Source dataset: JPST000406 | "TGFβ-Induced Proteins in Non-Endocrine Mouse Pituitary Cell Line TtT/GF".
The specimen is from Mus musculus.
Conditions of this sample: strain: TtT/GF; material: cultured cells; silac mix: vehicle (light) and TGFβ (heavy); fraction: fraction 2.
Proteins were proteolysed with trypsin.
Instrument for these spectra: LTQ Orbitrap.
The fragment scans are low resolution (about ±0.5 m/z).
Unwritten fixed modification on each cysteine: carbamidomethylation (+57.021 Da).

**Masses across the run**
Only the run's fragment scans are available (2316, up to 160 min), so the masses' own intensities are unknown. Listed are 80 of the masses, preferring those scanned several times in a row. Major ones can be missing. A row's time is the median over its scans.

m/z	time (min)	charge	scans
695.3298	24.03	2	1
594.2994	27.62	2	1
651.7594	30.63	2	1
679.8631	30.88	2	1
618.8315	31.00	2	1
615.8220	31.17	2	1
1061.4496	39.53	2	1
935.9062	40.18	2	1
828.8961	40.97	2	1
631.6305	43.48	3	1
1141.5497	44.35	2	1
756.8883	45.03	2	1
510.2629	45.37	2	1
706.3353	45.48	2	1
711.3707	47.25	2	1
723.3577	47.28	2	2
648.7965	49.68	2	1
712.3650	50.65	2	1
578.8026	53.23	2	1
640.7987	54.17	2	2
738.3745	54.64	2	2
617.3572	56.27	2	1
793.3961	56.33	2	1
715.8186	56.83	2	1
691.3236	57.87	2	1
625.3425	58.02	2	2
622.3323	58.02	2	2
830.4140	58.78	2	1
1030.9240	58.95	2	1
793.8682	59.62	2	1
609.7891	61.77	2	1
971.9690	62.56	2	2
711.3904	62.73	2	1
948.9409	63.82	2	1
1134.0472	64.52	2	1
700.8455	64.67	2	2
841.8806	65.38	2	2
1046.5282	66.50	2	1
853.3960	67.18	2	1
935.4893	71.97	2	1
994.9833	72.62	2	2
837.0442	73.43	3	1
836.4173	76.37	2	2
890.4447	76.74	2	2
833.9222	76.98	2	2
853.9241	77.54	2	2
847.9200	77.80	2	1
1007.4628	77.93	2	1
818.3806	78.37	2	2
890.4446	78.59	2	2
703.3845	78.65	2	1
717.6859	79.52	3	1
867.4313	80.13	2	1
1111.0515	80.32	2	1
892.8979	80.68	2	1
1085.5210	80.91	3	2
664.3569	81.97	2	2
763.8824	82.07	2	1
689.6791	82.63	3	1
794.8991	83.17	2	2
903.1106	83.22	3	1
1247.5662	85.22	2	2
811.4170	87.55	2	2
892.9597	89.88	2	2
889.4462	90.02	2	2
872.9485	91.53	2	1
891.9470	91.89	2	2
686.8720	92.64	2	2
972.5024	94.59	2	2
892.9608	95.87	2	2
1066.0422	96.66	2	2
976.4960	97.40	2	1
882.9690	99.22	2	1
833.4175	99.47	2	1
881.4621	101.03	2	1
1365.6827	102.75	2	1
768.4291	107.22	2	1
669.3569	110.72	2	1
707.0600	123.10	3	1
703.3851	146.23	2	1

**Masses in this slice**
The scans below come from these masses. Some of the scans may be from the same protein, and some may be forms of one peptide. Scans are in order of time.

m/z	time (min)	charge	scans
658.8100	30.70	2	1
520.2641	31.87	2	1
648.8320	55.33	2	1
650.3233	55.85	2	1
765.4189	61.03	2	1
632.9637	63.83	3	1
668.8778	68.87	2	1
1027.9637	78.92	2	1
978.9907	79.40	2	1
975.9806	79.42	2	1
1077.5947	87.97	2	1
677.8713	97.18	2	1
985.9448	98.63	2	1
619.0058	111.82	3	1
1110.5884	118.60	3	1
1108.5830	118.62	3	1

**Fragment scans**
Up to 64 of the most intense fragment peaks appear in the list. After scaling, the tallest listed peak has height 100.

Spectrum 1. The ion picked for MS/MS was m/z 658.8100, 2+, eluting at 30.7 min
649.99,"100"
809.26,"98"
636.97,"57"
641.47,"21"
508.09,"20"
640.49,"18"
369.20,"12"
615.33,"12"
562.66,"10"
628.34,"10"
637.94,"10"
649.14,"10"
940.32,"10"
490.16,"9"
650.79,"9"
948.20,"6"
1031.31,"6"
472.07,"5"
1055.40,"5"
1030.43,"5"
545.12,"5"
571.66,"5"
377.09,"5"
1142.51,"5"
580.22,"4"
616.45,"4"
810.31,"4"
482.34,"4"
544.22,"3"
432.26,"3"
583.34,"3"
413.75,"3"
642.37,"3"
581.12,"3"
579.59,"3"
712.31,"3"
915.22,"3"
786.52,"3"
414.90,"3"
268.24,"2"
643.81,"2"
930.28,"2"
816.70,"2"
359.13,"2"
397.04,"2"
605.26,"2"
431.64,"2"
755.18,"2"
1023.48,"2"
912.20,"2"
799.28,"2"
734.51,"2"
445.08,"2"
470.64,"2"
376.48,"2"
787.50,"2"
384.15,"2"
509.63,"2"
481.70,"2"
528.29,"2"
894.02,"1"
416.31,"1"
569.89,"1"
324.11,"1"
Ion assignments: 268.24 y2; 369.20 y3; 482.34 y4; 583.34 y5; 712.31 y6; 809.26 y7; 940.32 y8; 1055.40 y9; 1142.51 y10; 571.66 y10^2; 615.33 y11^2; 377.09 b4; 508.09 b5; 948.20 b9; 562.66 y10-H2O^2; 490.16 b5-H2O; 930.28 b9-H2O; 1031.31 b10-H2O; 649.99 prec-H2O^2; 810.31 y7+i
Likeliest peptide: SSSDMPETITSR[Label:13C(6)] (0.99)
Protein: Signal peptide peptidase (Hm13, Q9D8V0)

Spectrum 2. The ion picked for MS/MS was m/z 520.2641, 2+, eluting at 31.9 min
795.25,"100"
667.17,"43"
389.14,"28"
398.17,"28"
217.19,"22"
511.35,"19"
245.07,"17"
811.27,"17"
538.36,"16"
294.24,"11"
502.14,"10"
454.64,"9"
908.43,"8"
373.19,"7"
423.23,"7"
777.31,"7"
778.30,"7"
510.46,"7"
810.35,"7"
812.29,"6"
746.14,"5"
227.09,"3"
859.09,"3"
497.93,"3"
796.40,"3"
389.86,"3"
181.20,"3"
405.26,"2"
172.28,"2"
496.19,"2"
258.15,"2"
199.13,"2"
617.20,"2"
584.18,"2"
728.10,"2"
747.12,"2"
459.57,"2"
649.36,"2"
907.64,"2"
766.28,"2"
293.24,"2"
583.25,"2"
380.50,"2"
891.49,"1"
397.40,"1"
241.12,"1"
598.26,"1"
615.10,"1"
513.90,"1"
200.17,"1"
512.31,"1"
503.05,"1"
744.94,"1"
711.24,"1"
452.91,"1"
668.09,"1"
Ion assignments: 181.20 y1; 294.24 y2; 423.23 y3; 538.36 y4; 667.17 y5; 795.25 y6; 398.17 y6^2; 908.43 y7; 454.64 y7^2; 245.07 b2; 373.19 b3; 502.14 b4; 746.14 b6; 405.26 y3-H2O; 777.31 y6-H2O; 389.14 y6-H2O^2; 227.09 b2-H2O; 217.19 a2; 511.35 prec-H2O^2; 503.05 b4+i; 668.09 y5+i; 747.12 b6+i; 796.40 y6+i
Likeliest peptide: MLQEDELR[Label:13C(6)] (0.99)
Protein: ADP-ribosylation factor 5 (Arf5, P84084)

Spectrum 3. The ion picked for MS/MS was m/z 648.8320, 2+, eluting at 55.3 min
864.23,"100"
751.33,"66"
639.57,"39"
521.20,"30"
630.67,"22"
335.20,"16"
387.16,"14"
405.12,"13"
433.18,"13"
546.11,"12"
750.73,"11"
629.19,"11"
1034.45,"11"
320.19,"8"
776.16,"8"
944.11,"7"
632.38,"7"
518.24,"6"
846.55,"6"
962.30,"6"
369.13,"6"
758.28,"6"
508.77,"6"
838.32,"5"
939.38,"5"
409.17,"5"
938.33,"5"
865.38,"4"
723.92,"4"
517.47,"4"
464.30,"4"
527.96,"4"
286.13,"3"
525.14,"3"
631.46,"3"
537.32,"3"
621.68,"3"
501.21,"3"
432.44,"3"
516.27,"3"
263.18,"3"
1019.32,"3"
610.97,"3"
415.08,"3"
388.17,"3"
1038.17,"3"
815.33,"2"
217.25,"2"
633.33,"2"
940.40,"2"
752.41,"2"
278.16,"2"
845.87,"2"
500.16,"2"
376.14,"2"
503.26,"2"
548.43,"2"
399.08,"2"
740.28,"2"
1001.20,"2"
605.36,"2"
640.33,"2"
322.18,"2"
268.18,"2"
Ion assignments: 278.16 y2; 335.20 y3; 464.30 y4; 521.20 y5; 751.33 y7; 864.23 y8; 1034.45 y10; 263.18 b2; 320.19 b3; 433.18 b4; 546.11 b5; 776.16 b7; 962.30 b9; 1019.32 b10; 415.08 b4-H2O; 629.19 b6-H2O; 758.28 b7-H2O; 815.33 b8-H2O; 405.12 a4; 518.24 a5; 639.57 prec-H2O^2; 752.41 y7+i; 865.38 y8+i
Likeliest peptide: FDGILTEGEGPR[Label:13C(6)] (0.99)
Protein: ERO1-like protein alpha (Ero1a, Q8R180)

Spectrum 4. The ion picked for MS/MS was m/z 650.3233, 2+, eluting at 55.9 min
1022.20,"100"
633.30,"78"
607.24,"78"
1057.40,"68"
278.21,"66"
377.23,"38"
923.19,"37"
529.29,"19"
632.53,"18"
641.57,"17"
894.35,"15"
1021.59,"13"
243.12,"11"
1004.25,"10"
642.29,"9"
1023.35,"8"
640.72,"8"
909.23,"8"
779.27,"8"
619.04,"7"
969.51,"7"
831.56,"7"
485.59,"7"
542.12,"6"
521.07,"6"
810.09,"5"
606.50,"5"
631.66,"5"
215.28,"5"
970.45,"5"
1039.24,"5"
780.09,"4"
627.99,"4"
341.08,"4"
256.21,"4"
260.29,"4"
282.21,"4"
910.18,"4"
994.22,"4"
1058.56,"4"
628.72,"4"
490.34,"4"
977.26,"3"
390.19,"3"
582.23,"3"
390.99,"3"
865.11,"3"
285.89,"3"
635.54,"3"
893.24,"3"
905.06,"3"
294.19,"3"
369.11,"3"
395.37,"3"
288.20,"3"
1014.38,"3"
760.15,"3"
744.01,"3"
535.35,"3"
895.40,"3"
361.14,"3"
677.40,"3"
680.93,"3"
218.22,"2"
Ion assignments: 278.21 y2; 377.23 y3; 490.34 y4; 779.27 y6; 894.35 y7; 1057.40 y8; 529.29 y8^2; 243.12 b2; 521.07 b4; 810.09 b6; 923.19 b7; 1022.20 b8; 1004.25 b8-H2O; 642.29 prec-NH3^2; 780.09 y6+i; 895.40 y7+i; 1023.35 b8+i; 1058.56 y8+i
Likeliest peptide: IEYDCELVPR[Label:13C(6)] (0.99)
Protein: Protein RCC2 (Rcc2, Q8BK67)

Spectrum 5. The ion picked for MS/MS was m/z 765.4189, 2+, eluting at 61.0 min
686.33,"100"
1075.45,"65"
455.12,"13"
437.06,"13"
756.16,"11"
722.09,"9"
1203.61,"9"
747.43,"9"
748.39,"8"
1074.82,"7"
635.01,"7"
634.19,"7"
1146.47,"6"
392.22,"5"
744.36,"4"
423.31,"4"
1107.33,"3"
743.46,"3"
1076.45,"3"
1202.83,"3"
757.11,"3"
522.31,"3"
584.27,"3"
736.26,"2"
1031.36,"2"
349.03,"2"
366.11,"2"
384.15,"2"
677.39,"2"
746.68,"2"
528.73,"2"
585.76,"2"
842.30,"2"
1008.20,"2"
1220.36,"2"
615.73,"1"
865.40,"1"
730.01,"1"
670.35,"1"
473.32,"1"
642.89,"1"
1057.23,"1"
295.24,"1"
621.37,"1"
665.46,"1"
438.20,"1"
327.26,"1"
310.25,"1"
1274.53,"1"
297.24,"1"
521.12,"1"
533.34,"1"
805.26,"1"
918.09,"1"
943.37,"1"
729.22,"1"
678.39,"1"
Ion assignments: 423.31 y3; 522.31 y4; 736.26 y6; 1075.45 y9; 1146.47 y10; 1203.61 y11; 686.33 y13^2; 455.12 b6; 1107.33 b12; 437.06 b6-H2O; 756.16 prec-H2O^2; 438.20 b6-H2O+i; 1076.45 y9+i
Likeliest peptide: ASPAGAPLEDVVIER[Label:13C(6)] (0.99)
Protein: Peptidyl-prolyl cis-trans isomerase FKBP10 (Fkbp10, Q61576)

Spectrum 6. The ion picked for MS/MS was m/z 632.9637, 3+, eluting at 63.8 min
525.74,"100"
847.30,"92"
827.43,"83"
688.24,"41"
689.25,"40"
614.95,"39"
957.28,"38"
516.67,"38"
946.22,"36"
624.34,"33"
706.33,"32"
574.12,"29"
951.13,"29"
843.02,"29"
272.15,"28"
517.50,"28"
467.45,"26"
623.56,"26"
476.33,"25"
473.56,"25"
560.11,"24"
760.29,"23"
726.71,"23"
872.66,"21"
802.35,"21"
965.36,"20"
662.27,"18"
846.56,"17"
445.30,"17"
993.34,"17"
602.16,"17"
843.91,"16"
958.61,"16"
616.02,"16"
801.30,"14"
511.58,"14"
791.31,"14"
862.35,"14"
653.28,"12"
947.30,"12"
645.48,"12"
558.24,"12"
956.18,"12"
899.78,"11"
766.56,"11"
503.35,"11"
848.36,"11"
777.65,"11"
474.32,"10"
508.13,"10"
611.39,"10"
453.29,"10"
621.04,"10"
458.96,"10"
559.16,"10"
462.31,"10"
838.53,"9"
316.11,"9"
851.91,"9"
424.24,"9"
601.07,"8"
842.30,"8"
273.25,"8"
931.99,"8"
Ion assignments: 316.11 y2; 445.30 y3; 574.12 y4; 760.29 y5; 847.30 y6; 424.24 y6^2; 946.22 y7; 851.91 y14^2; 476.33 b9^2; 525.74 b10^2; 662.27 b12^2; 726.71 b13^2; 791.31 b14^2; 872.66 b15^2; 516.67 b10-H2O^2; 848.36 y6+i; 947.30 y7+i
Likeliest peptide: GHDLNEDGLVSWEEYK[Label:13C(6)] (0.99)
Protein: Calumenin (Calu, O35887)

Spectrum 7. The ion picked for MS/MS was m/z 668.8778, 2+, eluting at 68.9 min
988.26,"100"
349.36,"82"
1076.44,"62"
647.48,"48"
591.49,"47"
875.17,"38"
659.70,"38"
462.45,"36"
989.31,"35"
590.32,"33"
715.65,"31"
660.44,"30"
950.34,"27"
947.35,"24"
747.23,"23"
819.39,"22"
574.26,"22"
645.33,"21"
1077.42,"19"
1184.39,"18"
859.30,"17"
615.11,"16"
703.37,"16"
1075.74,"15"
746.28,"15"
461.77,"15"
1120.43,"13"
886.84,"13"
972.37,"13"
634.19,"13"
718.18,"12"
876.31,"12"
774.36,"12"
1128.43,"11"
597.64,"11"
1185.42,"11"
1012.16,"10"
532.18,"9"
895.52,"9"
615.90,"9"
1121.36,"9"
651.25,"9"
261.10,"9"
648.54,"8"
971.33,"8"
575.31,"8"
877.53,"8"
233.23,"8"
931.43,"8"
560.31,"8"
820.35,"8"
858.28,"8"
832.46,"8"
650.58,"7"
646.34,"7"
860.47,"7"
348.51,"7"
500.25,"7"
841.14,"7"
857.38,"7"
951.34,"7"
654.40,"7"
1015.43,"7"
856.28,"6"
Ion assignments: 349.36 y3; 462.45 y4; 590.32 y5; 703.37 y6; 832.46 y7; 947.35 y8; 1076.44 y9; 261.10 b2; 634.19 b5; 747.23 b6; 875.17 b7; 988.26 b8; 1184.39 b10; 857.38 b7-H2O; 858.28 b7-NH3; 971.33 b8-NH3; 233.23 a2; 659.70 prec-H2O^2; 876.31 b7+i; 989.31 b8+i; 1077.42 y9+i; 1185.42 b10+i
Likeliest peptide: FIEDELQIPVK[Label:13C(6)] (0.99)
Protein: Adenylosuccinate synthetase isozyme 2 (Adss2, P46664)

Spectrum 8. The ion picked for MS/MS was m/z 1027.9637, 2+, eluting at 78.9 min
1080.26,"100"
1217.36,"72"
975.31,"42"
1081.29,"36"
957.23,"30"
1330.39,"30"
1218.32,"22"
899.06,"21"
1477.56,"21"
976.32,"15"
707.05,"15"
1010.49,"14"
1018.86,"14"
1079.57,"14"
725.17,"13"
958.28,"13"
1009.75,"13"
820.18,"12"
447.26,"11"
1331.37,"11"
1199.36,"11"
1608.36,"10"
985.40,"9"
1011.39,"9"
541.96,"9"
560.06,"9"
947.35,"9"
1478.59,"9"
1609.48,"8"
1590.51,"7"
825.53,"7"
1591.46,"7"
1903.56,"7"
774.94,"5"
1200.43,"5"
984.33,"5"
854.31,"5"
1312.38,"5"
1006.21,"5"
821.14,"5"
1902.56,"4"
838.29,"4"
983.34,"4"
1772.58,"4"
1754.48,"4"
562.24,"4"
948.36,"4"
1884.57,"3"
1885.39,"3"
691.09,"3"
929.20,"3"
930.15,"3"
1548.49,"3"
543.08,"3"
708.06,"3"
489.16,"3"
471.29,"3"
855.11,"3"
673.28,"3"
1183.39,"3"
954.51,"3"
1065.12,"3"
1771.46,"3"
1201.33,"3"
Ion assignments: 447.26 y3; 562.24 y4; 854.31 y6; 983.34 y7; 1080.26 y8; 1217.36 y9; 1330.39 y10; 1477.56 y11; 1548.49 y12; 774.94 y12^2; 899.06 y14^2; 838.29 b7; 975.31 b8; 1771.46 b14; 1902.56 b15; 1199.36 y9-H2O; 489.16 b4-H2O; 560.06 b5-H2O; 820.18 b7-H2O; 957.23 b8-H2O; 1183.39 b10-H2O; 1590.51 b13-H2O; 1884.57 b15-H2O; 947.35 a8; 707.05 b6-H2O or y5-H2O; 725.17 b6 or y5; 1018.86 prec-H2O^2; 821.14 b7-H2O+i; 855.11 y6+i; 958.28 b8-H2O+i; 976.32 b8+i; 1081.29 y8+i; 1218.32 y9+i; 1331.37 y10+i; 1478.59 y11+i; 1591.46 b13-H2O+i; 1885.39 b15-H2O+i
Likeliest peptide: EEFTAFLHPEEYDYMK[Label:13C(6)] (0.99)
Protein: Calumenin (Calu, O35887)

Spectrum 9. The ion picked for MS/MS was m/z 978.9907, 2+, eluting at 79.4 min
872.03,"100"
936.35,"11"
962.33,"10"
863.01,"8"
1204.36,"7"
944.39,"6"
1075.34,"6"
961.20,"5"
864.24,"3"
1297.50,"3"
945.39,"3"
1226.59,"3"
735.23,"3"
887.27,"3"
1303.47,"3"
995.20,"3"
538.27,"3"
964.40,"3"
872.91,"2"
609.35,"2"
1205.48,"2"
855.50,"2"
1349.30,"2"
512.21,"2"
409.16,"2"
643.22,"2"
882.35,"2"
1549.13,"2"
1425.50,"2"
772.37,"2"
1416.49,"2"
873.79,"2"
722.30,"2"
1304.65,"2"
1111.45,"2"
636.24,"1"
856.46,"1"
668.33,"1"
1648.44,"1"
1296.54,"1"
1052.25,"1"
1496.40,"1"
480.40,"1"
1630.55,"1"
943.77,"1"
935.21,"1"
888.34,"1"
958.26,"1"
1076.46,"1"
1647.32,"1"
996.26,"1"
Ion assignments: 409.16 y3; 643.22 y5; 887.27 y7; 944.39 y8; 1075.34 y9; 538.27 y9^2; 1204.36 y10; 1303.47 y11; 872.03 y16^2; 882.35 b9; 636.24 b7-H2O; 1296.54 b13-H2O; 1297.50 b13-NH3; 888.34 y7+i; 945.39 y8+i; 1076.46 y9+i; 1205.48 y10+i; 1304.65 y11+i
Likeliest peptide: TIPGTALVEMGDEYAVER[Label:13C(6)] (0.99)
Protein: Heterogeneous nuclear ribonucleoprotein L-like (Hnrnpll, Q921F4)

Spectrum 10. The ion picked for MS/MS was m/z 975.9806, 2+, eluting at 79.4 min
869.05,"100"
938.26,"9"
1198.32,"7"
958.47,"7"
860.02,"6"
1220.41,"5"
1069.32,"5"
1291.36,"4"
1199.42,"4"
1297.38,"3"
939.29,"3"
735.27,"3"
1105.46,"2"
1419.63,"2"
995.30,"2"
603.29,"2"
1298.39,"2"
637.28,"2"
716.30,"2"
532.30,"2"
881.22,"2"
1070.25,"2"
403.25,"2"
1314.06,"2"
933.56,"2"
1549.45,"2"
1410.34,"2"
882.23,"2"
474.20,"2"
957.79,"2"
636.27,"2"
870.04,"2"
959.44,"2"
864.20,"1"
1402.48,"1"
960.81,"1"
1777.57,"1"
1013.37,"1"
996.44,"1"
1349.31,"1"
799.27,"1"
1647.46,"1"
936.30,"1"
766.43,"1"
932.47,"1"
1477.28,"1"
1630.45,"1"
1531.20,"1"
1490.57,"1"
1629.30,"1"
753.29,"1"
Against scan 9, the neutral mass is about 6.02 Da lighter. Shifted by that mass: that scan's y7 to 881.22, y8 to 938.26, y9 to 1069.32, y10 to 1198.32, y11 to 1297.38.
Ion assignments: 881.22 y7; 938.26 y8; 1069.32 y9; 1198.32 y10; 1297.38 y11; 869.05 y16^2; 1013.37 b10; 735.27 b8-H2O; 995.30 b10-H2O; 939.29 y8+i; 996.44 b10-H2O+i; 1070.25 y9+i; 1199.42 y10+i; 1298.39 y11+i
Likeliest peptide: TIPGTALVEMGDEYAVER (0.99)
Protein: Heterogeneous nuclear ribonucleoprotein L-like (Hnrnpll, Q921F4)

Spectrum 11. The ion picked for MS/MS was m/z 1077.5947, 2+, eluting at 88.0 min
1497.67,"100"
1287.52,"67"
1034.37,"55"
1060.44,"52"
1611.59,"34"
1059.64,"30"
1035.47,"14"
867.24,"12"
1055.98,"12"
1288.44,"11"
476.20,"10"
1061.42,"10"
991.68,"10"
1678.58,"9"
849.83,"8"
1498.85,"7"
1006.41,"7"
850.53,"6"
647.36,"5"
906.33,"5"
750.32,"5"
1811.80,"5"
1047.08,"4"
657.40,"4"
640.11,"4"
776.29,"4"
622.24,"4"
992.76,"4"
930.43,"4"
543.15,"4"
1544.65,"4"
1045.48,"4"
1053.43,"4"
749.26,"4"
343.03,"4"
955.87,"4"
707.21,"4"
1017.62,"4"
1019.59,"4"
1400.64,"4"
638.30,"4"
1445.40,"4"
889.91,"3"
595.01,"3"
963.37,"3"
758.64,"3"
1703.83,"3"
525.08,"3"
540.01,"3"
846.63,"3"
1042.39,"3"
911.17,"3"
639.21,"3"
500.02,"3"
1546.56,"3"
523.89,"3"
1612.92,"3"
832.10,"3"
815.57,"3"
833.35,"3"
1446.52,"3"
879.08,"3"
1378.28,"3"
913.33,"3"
Ion assignments: 476.20 y4; 647.36 y6; 776.29 y7; 1006.41 y9; 1287.52 y12; 1400.64 y13; 1497.67 y14; 749.26 y14^2; 1611.59 y15; 1811.80 y17; 906.33 y17^2; 955.87 y18^2; 343.03 b3; 543.15 b5; 867.24 b8; 1678.58 b16; 525.08 b5-H2O; 640.11 b6-NH3; 1546.56 b15-H2O; 1060.44 b10-NH3 or y10-NH3; 1288.44 y12+i; 1498.85 y14+i
Likeliest peptide: NEVSLNPLPLATEEGNPLLK[Label:13C(6)] (0.99)
Protein: Amino acid transporter (Slc1a5, Q5U647)

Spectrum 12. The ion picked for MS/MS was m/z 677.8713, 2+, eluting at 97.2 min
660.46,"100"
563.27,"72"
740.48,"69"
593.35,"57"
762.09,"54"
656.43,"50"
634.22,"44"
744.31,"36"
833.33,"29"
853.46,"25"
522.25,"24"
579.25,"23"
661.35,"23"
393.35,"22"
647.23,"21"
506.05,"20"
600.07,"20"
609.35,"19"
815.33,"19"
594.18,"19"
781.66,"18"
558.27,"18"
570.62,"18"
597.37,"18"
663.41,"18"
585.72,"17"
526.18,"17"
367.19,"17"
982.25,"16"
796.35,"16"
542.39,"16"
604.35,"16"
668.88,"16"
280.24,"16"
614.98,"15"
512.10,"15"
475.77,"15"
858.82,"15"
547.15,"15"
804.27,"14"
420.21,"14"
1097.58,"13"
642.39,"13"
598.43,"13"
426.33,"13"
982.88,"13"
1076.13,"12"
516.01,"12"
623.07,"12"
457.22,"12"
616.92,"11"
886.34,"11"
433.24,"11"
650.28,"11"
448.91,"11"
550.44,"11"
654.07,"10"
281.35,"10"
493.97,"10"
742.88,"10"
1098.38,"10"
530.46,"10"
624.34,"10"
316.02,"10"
Ion assignments: 280.24 y2; 393.35 y3; 522.25 y4; 593.35 y5; 740.48 y6; 853.46 y7; 1097.58 y9; 642.39 y11^2; 833.33 b8; 744.31 b7-H2O; 815.33 b8-H2O; 668.88 prec-H2O^2; 594.18 y5+i; 1098.38 y9+i
Likeliest peptide: ASVDELFAEIVR[Label:13C(6)] (0.99)
Protein: Ras-related protein Rap-2b (Rap2b, P61226)

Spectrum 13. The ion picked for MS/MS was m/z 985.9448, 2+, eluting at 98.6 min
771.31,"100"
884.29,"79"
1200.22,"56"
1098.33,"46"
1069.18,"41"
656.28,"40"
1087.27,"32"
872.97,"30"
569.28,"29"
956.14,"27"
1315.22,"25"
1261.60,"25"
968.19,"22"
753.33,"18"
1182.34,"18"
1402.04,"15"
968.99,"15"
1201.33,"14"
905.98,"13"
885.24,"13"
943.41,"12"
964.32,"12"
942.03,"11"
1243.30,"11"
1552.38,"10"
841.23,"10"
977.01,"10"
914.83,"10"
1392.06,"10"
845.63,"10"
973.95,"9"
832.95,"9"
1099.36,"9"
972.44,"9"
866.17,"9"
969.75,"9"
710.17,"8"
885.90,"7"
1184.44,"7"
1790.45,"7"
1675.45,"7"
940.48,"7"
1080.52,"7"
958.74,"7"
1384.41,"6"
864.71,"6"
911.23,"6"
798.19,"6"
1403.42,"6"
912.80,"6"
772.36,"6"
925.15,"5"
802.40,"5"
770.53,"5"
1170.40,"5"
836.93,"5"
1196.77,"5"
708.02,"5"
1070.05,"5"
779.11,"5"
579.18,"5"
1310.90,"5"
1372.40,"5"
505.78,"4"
Ion assignments: 569.28 y4; 656.28 y5; 771.31 y6; 884.29 y7; 1098.33 y9; 1261.60 y10; 1552.38 y12; 841.23 y13^2; 914.83 y14^2; 579.18 b5; 710.17 b6; 872.97 b7; 973.95 b8; 1087.27 b9; 1200.22 b10; 1315.22 b11; 1675.45 b14; 1790.45 b15; 866.17 y7-H2O; 1080.52 y9-H2O; 1243.30 y10-H2O; 905.98 y14-H2O^2; 956.14 b8-H2O; 1069.18 b9-H2O; 1182.34 b10-H2O; 1384.41 b12-H2O; 977.01 prec-H2O^2; 772.36 y6+i; 885.24 y7+i; 1070.05 b9-H2O+i; 1099.36 y9+i; 1201.33 b10+i
Likeliest peptide: AAFECMYTLLDSCLDR[Label:13C(6)] (0.99)
Protein: Cullin-associated NEDD8-dissociated protein 1 (Cand1, Q6ZQ38)

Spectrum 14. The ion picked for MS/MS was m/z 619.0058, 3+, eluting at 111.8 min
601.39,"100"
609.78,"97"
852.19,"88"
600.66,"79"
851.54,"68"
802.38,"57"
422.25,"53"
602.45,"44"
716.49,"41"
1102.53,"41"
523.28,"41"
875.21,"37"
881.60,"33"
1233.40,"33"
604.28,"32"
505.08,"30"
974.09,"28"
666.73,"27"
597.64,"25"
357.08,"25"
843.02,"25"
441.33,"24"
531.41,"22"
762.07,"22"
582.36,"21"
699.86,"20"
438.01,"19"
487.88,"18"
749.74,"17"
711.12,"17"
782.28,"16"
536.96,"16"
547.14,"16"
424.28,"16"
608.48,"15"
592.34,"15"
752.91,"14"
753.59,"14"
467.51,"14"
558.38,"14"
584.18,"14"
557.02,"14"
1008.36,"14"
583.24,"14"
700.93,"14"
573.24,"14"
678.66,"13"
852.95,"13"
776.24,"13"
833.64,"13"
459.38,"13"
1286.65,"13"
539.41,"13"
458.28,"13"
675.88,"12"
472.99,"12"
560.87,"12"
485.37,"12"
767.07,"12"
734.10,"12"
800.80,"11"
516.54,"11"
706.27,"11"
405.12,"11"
Ion assignments: 523.28 y5; 441.33 y8^2; 547.14 y10^2; 405.12 b4; 762.07 b7; 875.21 b8; 438.01 b8^2; 487.88 b9^2; 1102.53 b10; 1233.40 b11; 666.73 b12^2; 716.49 b13^2; 802.38 b15^2; 852.19 b16^2; 843.02 y15^2 or b16-H2O^2
Likeliest peptide: LGFSEVELVQMVVDGVK[Label:13C(6)] (0.99)
Protein: Creatine kinase B-type (Ckb, Q04447)

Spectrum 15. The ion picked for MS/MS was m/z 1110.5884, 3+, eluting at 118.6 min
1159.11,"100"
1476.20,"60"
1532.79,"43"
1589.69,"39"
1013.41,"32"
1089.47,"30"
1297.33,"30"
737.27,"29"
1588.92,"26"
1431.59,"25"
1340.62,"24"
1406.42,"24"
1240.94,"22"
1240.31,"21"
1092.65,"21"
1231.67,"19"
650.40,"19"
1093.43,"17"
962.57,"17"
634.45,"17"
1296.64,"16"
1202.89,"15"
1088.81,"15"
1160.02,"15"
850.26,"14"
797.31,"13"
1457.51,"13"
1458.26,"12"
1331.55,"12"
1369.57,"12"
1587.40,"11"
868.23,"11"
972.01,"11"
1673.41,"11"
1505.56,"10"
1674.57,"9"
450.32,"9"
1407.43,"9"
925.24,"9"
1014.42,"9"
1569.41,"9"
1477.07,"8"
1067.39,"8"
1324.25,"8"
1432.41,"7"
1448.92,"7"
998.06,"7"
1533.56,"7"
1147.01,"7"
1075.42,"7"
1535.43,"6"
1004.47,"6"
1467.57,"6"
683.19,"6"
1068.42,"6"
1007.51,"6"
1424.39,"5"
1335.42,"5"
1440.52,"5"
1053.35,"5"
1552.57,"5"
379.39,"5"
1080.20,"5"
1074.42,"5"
Ion assignments: 450.32 y4; 650.40 y6; 737.27 y7; 1013.41 y9; 1369.57 y12; 962.57 y18^2; 998.06 y19^2; 1202.89 y23^2; 1324.25 y26^2; 1457.51 y29^2; 683.19 b8; 868.23 b10; 925.24 b11; 1335.42 b15; 1406.42 b16; 1673.41 b19; 1159.11 b25^2; 1240.94 b26^2; 1297.33 b27^2; 1340.62 b28^2; 1476.20 b31^2; 1532.79 b32^2; 1589.69 b33^2; 1004.47 b12-H2O; 972.01 b22-H2O^2; 1331.55 b28-H2O^2; 1431.59 b30-H2O^2; 850.26 y8 or b10-H2O; 1231.67 y24^2 or b26-H2O^2; 1014.42 y9+i; 1407.43 b16+i; 1674.57 b19+i
Likeliest peptide: LGGGMPGLGQGPPTDAPAVDTAEQVYISSLALLK[Label:13C(6)] (0.90)
Protein: 26S proteasome non-ATPase regulatory subunit 14 (Psmd14, O35593)

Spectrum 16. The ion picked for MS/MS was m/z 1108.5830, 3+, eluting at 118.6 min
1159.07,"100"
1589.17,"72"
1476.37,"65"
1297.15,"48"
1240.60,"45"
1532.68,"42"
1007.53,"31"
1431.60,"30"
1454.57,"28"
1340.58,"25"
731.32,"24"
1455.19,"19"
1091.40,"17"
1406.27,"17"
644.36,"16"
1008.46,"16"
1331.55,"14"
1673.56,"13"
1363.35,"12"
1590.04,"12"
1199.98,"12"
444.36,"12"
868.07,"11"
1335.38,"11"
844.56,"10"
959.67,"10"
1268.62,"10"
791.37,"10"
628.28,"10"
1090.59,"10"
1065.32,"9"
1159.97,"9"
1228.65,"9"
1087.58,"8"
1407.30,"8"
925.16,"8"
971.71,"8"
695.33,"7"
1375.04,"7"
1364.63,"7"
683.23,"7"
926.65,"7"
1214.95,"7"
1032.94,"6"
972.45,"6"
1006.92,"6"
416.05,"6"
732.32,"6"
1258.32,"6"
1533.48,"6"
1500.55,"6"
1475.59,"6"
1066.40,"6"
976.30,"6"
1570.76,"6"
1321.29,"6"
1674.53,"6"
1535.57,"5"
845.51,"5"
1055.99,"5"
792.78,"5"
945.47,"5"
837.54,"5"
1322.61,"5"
Against scan 15, the neutral mass is about 6.02 Da lighter. Recurring here: scan 15's b15, b19, b25^2, b26^2, b27^2, b28^2, b31^2 and b32^2. Shifted by that mass: scan 15's y4 to 444.36, y6 to 644.36, y7 to 731.32, y9 to 1007.53, y12 to 1363.35.
Ion assignments: 444.36 y4; 644.36 y6; 731.32 y7; 844.56 y8; 1007.53 y9; 1363.35 y12; 1535.57 y14; 959.67 y18^2; 1199.98 y23^2; 1228.65 y24^2; 1321.29 y26^2; 1406.27 y28^2; 1454.57 y29^2; 416.05 b5; 683.23 b8; 868.07 b10; 925.16 b11; 1335.38 b15; 1673.56 b19; 837.54 b19^2; 945.47 b21^2; 1159.07 b25^2; 1240.60 b26^2; 1297.15 b27^2; 1340.58 b28^2; 1476.37 b31^2; 1532.68 b32^2; 1589.17 b33^2; 971.71 b22-H2O^2; 1331.55 b28-H2O^2; 1375.04 b29-H2O^2; 1431.60 b30-H2O^2; 1091.40 a13; 732.32 y7+i; 845.51 y8+i; 1008.46 y9+i; 1674.53 b19+i
Likeliest peptide: LGGGMPGLGQGPPTDAPAVDTAEQVYISSLALLK (0.90)
Protein: 26S proteasome non-ATPase regulatory subunit 14 (Psmd14, O35593)

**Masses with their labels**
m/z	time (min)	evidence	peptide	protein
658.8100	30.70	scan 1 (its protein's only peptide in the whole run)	SSSDMPETITSR[Label:13C(6)]	Hm13 (rests on one peptide)
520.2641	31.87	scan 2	MLQEDELR[Label:13C(6)]	Arf5
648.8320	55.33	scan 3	FDGILTEGEGPR[Label:13C(6)]	Ero1a
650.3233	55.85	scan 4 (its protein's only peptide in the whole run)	IEYDCELVPR[Label:13C(6)]	Rcc2 (rests on one peptide)
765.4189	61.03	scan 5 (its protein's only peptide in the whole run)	ASPAGAPLEDVVIER[Label:13C(6)]	Fkbp10 (rests on one peptide)
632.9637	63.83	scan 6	GHDLNEDGLVSWEEYK[Label:13C(6)]	Calu
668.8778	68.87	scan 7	FIEDELQIPVK[Label:13C(6)]	Adss2
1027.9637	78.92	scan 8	EEFTAFLHPEEYDYMK[Label:13C(6)]	Calu
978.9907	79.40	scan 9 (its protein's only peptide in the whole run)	TIPGTALVEMGDEYAVER[Label:13C(6)]	Hnrnpll (rests on one peptide)
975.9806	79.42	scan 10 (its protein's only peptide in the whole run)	TIPGTALVEMGDEYAVER	Hnrnpll (rests on one peptide)
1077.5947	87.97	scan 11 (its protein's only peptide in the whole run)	NEVSLNPLPLATEEGNPLLK[Label:13C(6)]	Slc1a5 (rests on one peptide)
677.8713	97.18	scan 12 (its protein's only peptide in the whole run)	ASVDELFAEIVR[Label:13C(6)]	Rap2b (rests on one peptide)
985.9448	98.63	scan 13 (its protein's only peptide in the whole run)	AAFECMYTLLDSCLDR[Label:13C(6)]	Cand1 (rests on one peptide)
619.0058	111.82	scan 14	LGFSEVELVQMVVDGVK[Label:13C(6)]	Ckb
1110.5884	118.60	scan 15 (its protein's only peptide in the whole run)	LGGGMPGLGQGPPTDAPAVDTAEQVYISSLALLK[Label:13C(6)]	Psmd14 (rests on one peptide)
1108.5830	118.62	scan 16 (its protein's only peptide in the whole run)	LGGGMPGLGQGPPTDAPAVDTAEQVYISSLALLK	Psmd14 (rests on one peptide)

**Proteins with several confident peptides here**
- Scans 6 and 8: 2 peptides of Calumenin (Calu, O35887). These scans cover residues 115-130 and 174-189 of its 315 residues.